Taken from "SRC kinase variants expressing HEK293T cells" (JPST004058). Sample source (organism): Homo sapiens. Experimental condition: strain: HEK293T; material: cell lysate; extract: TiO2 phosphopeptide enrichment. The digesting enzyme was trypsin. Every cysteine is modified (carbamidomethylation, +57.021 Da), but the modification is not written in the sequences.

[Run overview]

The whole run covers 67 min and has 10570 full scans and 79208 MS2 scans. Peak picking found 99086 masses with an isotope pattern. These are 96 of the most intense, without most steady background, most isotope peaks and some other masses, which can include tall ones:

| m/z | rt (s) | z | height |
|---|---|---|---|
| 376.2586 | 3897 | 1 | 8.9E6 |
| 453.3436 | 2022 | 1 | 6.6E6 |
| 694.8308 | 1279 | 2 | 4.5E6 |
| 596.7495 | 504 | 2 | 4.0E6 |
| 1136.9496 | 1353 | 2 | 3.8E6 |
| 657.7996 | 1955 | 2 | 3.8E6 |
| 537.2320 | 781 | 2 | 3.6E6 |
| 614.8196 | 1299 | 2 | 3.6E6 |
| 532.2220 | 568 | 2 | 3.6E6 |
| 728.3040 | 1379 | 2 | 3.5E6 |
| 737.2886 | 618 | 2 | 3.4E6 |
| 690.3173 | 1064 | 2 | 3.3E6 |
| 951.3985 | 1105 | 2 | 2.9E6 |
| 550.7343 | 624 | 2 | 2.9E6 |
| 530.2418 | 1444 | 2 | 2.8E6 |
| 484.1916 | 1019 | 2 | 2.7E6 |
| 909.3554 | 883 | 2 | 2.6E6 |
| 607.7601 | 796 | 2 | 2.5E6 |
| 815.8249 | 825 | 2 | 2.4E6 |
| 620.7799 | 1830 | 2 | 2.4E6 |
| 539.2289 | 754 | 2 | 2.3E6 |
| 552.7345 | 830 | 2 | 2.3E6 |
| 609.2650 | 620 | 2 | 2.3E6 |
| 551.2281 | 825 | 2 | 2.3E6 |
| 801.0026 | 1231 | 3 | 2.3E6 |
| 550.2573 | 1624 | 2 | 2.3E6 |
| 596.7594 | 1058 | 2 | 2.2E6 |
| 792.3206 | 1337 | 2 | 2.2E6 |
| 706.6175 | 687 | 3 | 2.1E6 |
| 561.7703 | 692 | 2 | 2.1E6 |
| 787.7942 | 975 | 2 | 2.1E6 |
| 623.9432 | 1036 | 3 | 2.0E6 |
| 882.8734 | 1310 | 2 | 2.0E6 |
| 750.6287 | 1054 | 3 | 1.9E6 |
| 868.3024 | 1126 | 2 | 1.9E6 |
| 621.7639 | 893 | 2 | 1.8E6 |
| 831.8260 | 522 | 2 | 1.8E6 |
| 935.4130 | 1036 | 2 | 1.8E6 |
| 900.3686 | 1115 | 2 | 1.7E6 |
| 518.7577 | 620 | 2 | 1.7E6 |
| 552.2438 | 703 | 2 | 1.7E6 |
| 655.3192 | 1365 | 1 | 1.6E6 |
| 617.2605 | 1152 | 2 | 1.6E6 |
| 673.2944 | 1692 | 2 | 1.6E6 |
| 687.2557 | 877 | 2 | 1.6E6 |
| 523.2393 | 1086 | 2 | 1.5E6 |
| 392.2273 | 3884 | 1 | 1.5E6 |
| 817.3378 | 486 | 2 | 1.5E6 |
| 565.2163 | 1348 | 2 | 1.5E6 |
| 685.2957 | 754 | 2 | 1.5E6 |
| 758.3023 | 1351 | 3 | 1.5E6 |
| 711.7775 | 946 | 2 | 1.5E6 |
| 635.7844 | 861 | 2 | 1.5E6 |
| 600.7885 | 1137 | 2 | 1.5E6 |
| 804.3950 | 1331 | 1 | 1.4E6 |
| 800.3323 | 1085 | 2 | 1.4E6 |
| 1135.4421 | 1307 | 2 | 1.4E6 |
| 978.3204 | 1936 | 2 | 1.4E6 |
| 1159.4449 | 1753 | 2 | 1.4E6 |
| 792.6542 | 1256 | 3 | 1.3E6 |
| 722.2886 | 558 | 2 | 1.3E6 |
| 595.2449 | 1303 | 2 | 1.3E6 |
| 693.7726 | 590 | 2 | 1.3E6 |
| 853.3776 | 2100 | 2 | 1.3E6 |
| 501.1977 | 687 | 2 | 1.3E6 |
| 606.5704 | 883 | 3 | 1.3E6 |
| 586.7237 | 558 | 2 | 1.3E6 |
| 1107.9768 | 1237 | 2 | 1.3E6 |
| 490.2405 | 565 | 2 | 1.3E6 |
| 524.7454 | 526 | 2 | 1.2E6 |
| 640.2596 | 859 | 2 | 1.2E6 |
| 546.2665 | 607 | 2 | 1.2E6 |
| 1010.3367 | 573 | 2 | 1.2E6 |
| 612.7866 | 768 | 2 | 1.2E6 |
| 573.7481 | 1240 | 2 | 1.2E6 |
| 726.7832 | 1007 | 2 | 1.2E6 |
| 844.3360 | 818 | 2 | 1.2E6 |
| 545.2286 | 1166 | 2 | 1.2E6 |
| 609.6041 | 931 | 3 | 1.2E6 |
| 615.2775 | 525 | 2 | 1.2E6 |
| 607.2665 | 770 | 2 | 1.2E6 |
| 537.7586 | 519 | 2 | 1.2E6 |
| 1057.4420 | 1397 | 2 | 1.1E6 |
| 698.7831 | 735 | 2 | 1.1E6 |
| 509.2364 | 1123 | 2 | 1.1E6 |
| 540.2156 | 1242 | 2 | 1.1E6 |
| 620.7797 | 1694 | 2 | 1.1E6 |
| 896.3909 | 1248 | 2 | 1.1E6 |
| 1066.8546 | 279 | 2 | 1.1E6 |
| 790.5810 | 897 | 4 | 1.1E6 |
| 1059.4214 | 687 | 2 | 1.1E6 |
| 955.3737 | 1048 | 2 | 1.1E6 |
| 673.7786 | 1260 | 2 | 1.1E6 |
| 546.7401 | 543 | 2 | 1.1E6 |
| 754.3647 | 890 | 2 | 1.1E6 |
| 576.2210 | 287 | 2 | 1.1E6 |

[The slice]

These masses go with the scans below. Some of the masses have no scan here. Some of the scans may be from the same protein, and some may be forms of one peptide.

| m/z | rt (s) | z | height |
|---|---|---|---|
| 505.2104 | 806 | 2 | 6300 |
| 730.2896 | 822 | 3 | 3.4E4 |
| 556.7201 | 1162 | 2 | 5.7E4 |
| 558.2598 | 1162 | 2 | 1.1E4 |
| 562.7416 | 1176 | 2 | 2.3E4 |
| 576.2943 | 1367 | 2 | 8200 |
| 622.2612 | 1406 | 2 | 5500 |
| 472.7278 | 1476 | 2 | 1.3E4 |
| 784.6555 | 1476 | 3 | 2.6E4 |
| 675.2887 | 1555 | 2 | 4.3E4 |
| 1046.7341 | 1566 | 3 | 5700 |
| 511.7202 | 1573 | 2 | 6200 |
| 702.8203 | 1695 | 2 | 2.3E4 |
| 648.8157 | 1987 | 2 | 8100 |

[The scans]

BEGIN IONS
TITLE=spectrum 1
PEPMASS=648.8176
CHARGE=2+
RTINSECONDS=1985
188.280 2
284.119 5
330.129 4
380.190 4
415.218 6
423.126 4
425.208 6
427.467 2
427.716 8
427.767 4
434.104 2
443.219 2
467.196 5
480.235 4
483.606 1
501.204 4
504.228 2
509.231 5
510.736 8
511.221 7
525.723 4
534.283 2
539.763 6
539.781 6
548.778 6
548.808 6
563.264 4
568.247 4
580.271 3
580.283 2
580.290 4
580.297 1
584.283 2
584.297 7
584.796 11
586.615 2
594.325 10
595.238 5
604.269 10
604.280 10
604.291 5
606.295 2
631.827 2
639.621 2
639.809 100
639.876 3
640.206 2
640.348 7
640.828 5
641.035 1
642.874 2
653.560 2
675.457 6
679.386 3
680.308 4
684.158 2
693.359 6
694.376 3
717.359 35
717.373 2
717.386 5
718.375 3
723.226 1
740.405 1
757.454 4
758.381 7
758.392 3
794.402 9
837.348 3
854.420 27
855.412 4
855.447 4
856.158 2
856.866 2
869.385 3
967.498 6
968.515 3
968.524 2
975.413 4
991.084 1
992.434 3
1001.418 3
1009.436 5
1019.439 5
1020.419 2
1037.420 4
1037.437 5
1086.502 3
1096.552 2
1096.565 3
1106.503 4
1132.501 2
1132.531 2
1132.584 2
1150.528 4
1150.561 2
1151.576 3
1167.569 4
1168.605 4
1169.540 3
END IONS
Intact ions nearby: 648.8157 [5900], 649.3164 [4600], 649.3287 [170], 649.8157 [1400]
Candidates, best first: {"EAELHLTY[+79.9663]LK": "99%"}
Source protein: RING finger protein 214 (RNF214, Q8ND24)
Identified fragments: 604.269 = y4, 717.359 = y5, 854.420 = y6, 427.716 = y6++, 967.498 = y7, 1096.552 = y8, 548.778 = y8++, 1167.569 = y9, 584.297 = y9++, 330.129 = b3, 443.219 = b4, 580.271 = b5, 693.359 = b6, 794.402 = b7, 1037.437 = b8, 1150.528 = b9, 539.763 = y8-H2O++, 1150.561 = y9-NH3, 425.208 = b4-H2O, 1019.439 = b8-H2O, 1132.501 = b9-H2O, 415.218 = a4, 1009.436 = a8, 639.809 = precursor-H2O++

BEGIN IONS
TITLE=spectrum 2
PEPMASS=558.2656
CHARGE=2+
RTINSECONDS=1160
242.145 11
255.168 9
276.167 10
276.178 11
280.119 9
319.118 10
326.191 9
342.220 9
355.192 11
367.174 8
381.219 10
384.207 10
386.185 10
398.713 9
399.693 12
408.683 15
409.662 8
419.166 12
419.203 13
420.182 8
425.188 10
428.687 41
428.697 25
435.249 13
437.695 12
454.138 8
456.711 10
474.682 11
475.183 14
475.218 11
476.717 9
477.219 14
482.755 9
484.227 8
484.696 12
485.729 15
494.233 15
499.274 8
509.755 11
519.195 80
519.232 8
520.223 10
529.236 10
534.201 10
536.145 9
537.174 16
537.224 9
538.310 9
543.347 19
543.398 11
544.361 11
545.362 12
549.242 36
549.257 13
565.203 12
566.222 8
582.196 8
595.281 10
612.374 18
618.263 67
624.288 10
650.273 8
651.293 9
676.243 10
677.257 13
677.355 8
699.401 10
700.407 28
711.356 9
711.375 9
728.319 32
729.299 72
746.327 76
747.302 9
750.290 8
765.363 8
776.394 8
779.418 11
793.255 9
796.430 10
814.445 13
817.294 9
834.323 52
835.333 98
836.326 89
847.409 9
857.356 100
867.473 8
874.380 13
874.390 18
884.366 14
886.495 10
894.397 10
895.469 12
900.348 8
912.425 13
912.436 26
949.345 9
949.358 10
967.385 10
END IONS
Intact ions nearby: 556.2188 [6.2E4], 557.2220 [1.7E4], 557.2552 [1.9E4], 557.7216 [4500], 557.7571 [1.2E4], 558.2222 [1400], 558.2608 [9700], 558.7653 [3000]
Candidates, best first: {"AGIQQVY[+79.9663]TR": "99%"}
Source protein: Cullin-1 (CUL1, Q13616)
Identified fragments: 276.167 = y2, 519.195 = y3, 618.263 = y4, 746.327 = y5, 874.380 = y6, 437.695 = y6++, 494.233 = y7++, 242.145 = b3, 728.319 = y5-H2O, 729.299 = y5-NH3, 857.356 = y6-NH3, 428.687 = y6-H2O++, 485.729 = y7-NH3++, 549.257 = precursor-H2O++

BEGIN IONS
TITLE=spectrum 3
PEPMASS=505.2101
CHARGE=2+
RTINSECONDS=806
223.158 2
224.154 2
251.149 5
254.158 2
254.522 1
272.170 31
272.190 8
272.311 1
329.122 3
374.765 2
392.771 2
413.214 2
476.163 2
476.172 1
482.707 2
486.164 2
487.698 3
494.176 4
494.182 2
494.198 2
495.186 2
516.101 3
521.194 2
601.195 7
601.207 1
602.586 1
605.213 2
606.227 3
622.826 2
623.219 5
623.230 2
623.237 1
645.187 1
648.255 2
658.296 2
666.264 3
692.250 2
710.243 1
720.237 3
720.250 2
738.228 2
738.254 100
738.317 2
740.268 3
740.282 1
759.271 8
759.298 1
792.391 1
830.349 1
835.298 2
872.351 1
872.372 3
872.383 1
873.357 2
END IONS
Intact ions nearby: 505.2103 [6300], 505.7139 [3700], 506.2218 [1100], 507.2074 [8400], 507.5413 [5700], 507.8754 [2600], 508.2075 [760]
Candidates, best first: {"HLY[+79.9663]EDPR": "99%"}
Source protein: Endoribonuclease Dicer (DICER1, Q9UPY3)
Identified fragments: 272.170 = y2, 759.271 = y5, 872.351 = y6, 251.149 = b2, 494.182 = b3, 623.219 = b4, 835.298 = b6, 254.158 = y2-H2O, 476.172 = b3-H2O, 605.213 = b4-H2O, 720.237 = b5-H2O, 223.158 = a2, 486.164 = internal LY[+79.9663]E

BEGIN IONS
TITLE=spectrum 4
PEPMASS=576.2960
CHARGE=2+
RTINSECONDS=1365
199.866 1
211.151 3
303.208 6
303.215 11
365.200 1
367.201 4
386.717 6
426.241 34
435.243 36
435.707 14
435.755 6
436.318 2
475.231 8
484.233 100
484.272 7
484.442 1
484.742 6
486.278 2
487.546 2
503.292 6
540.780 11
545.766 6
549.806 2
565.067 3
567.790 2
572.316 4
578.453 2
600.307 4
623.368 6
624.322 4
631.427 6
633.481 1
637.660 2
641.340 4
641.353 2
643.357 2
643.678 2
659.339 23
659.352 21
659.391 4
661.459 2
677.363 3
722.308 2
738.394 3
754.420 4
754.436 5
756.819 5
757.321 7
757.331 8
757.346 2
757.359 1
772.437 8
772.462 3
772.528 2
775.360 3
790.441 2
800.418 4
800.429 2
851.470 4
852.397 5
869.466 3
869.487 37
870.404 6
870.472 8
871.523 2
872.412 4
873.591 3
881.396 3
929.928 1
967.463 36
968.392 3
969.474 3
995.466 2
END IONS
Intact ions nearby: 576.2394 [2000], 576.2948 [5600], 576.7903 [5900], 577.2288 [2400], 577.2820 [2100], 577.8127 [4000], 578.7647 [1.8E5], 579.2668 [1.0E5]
Candidates, best first: {"ALPLSS[+79.9663]AEKR": "80%", "ALPLS[+79.9663]SAEKR": "20%"}
Source protein: Endoribonuclease Dicer (DICER1, Q9UPY3)
Identified fragments (first sequence): 303.215 = y2, 503.292 = y4, 757.321 = y6, 870.404 = y7, 435.707 = y7++, 967.463 = y8, 484.233 = y8++, 540.780 = y9++, 572.316 = y5-H3PO4, 659.352 = y6-H3PO4, 772.437 = y7-H3PO4, 852.397 = y7-H2O, 386.717 = y7-H3PO4++, 869.487 = y8-H3PO4, 435.243 = y8-H3PO4++, 475.231 = y8-H2O++, 567.790 = precursor-NH3++

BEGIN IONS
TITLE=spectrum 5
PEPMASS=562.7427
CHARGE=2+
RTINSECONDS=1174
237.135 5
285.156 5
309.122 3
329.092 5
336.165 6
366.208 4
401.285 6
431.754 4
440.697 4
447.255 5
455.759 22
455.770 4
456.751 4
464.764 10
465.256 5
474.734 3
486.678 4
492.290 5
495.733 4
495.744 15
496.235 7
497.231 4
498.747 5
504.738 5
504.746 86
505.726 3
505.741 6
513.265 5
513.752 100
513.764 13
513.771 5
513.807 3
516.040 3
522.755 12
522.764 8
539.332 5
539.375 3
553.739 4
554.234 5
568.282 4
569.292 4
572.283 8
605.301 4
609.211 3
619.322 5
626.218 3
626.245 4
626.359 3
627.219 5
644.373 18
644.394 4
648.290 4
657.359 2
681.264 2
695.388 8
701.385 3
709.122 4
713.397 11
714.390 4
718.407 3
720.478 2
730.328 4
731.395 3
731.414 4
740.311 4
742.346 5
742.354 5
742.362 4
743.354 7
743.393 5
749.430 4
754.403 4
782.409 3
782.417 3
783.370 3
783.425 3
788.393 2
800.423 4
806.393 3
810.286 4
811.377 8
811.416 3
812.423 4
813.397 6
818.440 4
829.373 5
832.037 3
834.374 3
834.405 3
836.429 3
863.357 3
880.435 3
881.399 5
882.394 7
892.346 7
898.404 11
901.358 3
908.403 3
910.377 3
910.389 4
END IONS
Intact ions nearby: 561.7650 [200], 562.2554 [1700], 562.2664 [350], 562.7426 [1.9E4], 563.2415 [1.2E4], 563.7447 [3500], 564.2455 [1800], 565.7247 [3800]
Candidates, best first: {"KS[+79.9663]SSSS[+79.9663]LLR": "60%", "KSS[+79.9663]SSS[+79.9663]LLR": "15%", "KS[+79.9663]SSS[+79.9663]SLLR": "10%", "KS[+79.9663]SS[+79.9663]SSLLR": "5%"}
Source protein: Transmembrane protein 237 (TMEM237, Q96Q45)
Identified fragments (first sequence): 401.285 = y3, 568.282 = y4, 742.346 = y6, 829.373 = y7, 644.373 = y6-H3PO4, 731.395 = y7-H3PO4, 811.377 = y7-H2O, 366.208 = y7-H3PO4++, 898.404 = y8-H3PO4, 285.156 = b3-H3PO4, 626.218 = b6-H3PO4, 513.752 = precursor-H3PO4++, 553.739 = precursor-H2O++, 554.234 = precursor-NH3++

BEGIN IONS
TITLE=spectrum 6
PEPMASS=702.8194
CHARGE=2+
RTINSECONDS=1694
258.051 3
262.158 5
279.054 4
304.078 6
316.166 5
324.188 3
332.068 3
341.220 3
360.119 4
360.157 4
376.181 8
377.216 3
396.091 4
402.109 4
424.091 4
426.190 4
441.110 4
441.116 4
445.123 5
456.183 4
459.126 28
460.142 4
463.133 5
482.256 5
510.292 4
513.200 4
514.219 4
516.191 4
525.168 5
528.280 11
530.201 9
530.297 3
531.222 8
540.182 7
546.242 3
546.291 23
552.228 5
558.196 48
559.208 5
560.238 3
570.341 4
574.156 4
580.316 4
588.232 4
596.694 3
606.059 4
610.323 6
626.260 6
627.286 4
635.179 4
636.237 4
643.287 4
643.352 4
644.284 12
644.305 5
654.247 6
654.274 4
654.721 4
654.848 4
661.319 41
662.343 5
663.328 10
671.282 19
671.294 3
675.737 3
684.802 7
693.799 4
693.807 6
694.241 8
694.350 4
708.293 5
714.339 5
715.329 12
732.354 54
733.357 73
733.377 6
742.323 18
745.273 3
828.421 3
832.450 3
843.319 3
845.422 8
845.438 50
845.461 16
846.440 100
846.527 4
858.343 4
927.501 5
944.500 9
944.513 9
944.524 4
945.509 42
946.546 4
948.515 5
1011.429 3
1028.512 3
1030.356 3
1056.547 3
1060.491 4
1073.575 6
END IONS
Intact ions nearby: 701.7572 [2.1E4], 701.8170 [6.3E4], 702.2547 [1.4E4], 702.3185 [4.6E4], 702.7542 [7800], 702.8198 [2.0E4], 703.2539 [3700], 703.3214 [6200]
Candidates, best first: {"S[+79.9663]YAGVAVIHKS[+79.9663]L": "55%", "SY[+79.9663]AGVAVIHKS[+79.9663]L": "35%"}
Source protein: Kelch-like protein 3 (KLHL3, Q9UH77)
Identified fragments (first sequence): 402.109 = b3, 459.126 = b4, 558.196 = b5, 546.242 = y4-H2O, 1056.547 = y10-H2O, 570.341 = y11-H3PO4++, 610.323 = y11-H2O++, 441.116 = b4-H2O, 540.182 = b5-H2O, 530.201 = a5, 693.807 = precursor-H2O++

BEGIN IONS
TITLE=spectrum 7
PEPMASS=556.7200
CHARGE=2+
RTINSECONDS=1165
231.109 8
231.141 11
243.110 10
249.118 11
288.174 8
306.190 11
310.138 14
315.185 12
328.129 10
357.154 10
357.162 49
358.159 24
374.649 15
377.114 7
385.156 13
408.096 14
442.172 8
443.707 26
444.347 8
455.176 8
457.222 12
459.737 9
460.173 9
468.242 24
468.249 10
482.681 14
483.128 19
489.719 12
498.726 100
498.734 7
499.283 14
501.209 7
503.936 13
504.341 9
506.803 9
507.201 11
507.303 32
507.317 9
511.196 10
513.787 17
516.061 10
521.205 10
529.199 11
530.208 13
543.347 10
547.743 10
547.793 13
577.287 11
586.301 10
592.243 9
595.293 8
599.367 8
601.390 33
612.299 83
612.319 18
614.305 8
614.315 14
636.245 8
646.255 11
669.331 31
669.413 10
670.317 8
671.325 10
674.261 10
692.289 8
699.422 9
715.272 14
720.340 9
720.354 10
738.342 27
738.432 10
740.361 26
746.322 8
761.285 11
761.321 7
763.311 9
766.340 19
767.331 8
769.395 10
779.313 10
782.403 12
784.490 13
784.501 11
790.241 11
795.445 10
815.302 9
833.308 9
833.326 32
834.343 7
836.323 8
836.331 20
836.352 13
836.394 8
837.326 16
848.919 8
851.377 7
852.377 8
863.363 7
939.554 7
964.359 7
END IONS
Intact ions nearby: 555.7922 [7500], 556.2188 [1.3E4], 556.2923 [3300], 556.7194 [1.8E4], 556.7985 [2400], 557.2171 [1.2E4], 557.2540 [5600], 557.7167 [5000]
Candidates, best first: {"EFS[+79.9663]GGSYSAK": "99%"}
Source protein: Serine/threonine-protein kinase MRCK alpha (CDC42BPA, Q5VT25)
Identified fragments: 468.242 = y4, 612.299 = y6, 669.331 = y7, 836.323 = y8, 738.342 = y8-H3PO4, 483.128 = b4-H2O, 460.173 = b5-H3PO4, 790.241 = b7-H2O

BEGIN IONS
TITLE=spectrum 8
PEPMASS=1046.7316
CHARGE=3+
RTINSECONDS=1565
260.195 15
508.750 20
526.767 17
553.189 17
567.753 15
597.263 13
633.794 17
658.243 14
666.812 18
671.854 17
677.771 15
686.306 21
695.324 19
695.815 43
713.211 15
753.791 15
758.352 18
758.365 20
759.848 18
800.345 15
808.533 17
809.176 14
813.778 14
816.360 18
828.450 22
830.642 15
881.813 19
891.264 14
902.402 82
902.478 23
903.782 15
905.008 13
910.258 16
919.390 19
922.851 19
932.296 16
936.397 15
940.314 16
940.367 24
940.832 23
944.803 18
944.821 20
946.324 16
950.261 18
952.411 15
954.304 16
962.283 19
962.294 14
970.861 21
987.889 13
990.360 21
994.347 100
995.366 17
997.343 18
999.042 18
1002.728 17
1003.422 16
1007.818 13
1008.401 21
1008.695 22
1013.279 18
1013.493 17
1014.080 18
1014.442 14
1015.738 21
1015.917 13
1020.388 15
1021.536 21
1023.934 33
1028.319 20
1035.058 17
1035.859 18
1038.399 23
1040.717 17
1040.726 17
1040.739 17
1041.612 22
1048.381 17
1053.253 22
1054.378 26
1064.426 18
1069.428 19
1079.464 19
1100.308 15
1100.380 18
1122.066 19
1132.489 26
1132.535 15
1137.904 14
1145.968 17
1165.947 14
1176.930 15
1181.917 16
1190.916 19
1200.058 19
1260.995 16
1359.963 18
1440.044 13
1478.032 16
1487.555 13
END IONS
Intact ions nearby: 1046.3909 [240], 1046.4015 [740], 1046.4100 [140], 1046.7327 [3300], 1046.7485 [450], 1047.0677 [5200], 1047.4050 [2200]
Candidates, best first: {"GEADDEDDDEDGQDN[+0.9840]QGTVTEGSSPAY[+79.9663]LK": "35%", "GEADDEDDDEDGQDNQGTVTEGSSPAY[+79.9663]LK isolated at M+1": "20%", "GEADDEDDDEDGQDNQ[+0.9840]GTVTEGSSPAY[+79.9663]LK": "10%", "GEADDEDDDEDGQ[+0.9840]DNQGTVTEGSSPAY[+79.9663]LK": "5%"}
Source protein: Protein polybromo-1 (PBRM1, Q86U86), if the peptide is right
Identified fragments (first sequence): 260.195 = y2, 758.352 = y6, 902.402 = y8, 1132.489 = y10, 666.812 = y12++, 695.324 = y13++, 962.283 = b9, 686.306 = y13-H2O++, 1015.917 = y19-NH3++, 1014.080 = precursor-H3PO4+++, 1040.726 = precursor-H2O+++

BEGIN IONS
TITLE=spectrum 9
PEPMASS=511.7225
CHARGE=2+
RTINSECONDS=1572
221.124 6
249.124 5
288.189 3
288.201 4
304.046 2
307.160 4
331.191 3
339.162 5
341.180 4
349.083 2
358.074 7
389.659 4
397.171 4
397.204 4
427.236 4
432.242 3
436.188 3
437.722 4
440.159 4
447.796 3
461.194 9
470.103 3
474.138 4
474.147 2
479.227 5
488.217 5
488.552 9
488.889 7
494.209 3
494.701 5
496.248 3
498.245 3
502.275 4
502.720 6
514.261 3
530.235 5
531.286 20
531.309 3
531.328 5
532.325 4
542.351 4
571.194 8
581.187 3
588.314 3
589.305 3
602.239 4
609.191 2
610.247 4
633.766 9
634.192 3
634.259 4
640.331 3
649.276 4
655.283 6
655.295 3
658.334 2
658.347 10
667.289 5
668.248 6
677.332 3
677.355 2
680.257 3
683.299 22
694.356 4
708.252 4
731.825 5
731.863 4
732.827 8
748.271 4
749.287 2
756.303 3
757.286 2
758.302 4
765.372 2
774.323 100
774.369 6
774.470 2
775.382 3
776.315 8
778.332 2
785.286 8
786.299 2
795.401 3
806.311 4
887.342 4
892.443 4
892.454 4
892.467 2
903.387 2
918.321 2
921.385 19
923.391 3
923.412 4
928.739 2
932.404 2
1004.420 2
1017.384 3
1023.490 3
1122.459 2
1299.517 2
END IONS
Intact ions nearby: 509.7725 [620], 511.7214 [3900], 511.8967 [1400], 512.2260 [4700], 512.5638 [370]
Candidates, best first: {"TFY[+79.9663]NELR": "95%"}
Source protein: Actin, cytoplasmic 2 (ACTG1, P63261) (or a close relative)
Identified fragments: 288.201 = y2, 531.286 = y4, 774.323 = y5, 921.385 = y6, 461.194 = y6++, 249.124 = b2, 514.261 = y4-NH3, 756.303 = y5-H2O, 757.286 = y5-NH3, 903.387 = y6-H2O, 474.147 = b3-H2O, 502.720 = precursor-H2O++, 634.192 = internal FY[+79.9663]NE

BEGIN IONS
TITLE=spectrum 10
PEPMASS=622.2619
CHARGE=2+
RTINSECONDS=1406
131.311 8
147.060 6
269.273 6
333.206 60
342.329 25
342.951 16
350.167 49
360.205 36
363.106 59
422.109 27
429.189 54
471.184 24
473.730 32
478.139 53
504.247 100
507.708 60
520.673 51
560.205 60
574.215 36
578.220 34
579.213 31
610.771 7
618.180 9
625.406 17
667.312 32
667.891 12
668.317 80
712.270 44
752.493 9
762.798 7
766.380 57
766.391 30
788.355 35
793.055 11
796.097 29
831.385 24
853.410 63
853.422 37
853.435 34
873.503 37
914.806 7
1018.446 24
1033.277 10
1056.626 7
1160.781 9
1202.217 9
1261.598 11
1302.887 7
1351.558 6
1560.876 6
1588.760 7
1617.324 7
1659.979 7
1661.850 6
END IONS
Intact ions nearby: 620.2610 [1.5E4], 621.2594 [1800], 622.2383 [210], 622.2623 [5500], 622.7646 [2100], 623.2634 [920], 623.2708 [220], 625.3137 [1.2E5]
Candidates, best first: {"FY[+79.9663]SVYGSGQR": "99%"}
Source protein: Small ribosomal subunit protein mS23 (MRPS23, Q9Y3D9)
Identified fragments: 360.205 = y3, 504.247 = y5, 667.312 = y6, 766.380 = y7, 853.422 = y8, 478.139 = b3, 363.106 = a2

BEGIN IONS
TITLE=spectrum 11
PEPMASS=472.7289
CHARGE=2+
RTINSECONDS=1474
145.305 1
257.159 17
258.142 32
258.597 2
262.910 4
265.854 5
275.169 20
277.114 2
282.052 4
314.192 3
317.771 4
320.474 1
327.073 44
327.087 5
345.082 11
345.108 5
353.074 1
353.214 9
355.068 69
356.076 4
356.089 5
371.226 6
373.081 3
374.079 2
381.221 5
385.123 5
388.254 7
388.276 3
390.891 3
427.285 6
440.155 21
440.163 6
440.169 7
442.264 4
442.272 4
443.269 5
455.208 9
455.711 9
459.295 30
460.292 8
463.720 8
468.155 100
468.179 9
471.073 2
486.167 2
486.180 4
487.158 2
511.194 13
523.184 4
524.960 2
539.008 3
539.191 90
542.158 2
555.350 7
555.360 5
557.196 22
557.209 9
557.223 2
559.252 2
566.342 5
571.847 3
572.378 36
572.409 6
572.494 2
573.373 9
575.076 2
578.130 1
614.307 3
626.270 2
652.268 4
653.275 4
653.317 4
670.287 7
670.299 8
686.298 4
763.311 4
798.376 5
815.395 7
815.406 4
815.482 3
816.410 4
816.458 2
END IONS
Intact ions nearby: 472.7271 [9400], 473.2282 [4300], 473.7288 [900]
Candidates, best first: {"EY[+79.9663]LALQK": "99%"}
Source protein: La-related protein 7 (LARP7, Q4G0J3)
Identified fragments: 275.169 = y2, 388.254 = y3, 459.295 = y4, 572.378 = y5, 815.406 = y6, 373.081 = b2, 486.167 = b3, 557.196 = b4, 670.287 = b5, 258.142 = y2-NH3, 371.226 = y3-NH3, 442.264 = y4-NH3, 555.350 = y5-NH3, 798.376 = y6-NH3, 355.068 = b2-H2O, 468.155 = b3-H2O, 539.191 = b4-H2O, 652.268 = b5-H2O, 345.082 = a2, 463.720 = precursor-H2O++

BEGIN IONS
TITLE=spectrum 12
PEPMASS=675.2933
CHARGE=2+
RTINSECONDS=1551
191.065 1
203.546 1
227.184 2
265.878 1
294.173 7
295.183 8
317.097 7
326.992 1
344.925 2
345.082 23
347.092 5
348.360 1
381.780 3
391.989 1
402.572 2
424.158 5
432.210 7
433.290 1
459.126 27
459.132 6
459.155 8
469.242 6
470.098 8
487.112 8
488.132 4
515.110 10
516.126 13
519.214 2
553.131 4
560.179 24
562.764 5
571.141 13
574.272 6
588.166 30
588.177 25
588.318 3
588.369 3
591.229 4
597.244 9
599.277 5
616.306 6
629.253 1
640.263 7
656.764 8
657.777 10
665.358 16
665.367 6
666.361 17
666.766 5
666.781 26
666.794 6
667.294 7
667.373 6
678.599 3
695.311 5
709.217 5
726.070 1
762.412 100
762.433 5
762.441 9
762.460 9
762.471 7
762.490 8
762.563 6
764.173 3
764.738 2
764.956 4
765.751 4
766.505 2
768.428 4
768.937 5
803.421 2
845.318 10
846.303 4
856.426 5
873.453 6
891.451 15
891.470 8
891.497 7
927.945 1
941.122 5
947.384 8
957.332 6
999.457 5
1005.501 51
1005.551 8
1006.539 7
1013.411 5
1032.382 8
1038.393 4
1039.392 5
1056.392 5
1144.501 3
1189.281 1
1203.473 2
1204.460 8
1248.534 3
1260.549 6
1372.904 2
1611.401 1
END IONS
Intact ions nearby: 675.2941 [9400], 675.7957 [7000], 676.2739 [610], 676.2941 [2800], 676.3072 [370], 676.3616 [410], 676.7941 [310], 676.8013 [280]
Candidates, best first: {"TY[+79.9663]NEPGSQVFK": "99%"}
Source protein: Protein polybromo-1 (PBRM1, Q86U86)
Identified fragments: 665.358 = y6, 762.412 = y7, 891.451 = y8, 1005.501 = y9, 1248.534 = y10, 345.082 = b2, 459.126 = b3, 588.166 = b4, 957.332 = b8, 1056.392 = b9, 1203.473 = b10, 873.453 = y8-H2O, 571.141 = b4-NH3, 1038.393 = b9-H2O, 666.781 = precursor-NH3++, 616.306 = internal PGSQVF, 1039.392 = b9-H2O isotope

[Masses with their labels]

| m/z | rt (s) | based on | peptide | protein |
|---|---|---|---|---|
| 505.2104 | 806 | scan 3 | HLY[+79.9663]EDPR | DICER1 |
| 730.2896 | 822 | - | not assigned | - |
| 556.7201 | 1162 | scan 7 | EFS[+79.9663]GGSYSAK | CDC42BPA |
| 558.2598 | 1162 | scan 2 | AGIQQVY[+79.9663]TR | CUL1 |
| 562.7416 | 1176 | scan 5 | KS[+79.9663]SSSS[+79.9663]LLR (site uncertain) | TMEM237 |
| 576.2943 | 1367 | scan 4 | ALPLSS[+79.9663]AEKR (site uncertain) | DICER1 |
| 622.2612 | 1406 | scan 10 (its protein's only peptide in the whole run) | FY[+79.9663]SVYGSGQR | MRPS23 (rests on one peptide) |
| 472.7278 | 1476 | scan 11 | EY[+79.9663]LALQK | LARP7 |
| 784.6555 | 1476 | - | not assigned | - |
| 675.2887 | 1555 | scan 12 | TY[+79.9663]NEPGSQVFK | PBRM1 |
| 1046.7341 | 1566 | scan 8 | GEADDEDDDEDGQDN[+0.9840]QGTVTEGSSPAY[+79.9663]LK (only a guess) | PBRM1, if the peptide is right |
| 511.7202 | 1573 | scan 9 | TFY[+79.9663]NELR | ACTG1 (or a close relative) |
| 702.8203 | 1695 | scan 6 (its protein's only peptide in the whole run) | S[+79.9663]YAGVAVIHKS[+79.9663]L (site uncertain) | KLHL3 (rests on one peptide) |
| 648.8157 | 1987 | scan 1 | EAELHLTY[+79.9663]LK | RNF214 |

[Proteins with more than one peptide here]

- Scans 3 and 4: 2 peptides of Endoribonuclease Dicer (DICER1, Q9UPY3). These scans cover residues 1011-1020 and 1719-1725 of its 1922 residues.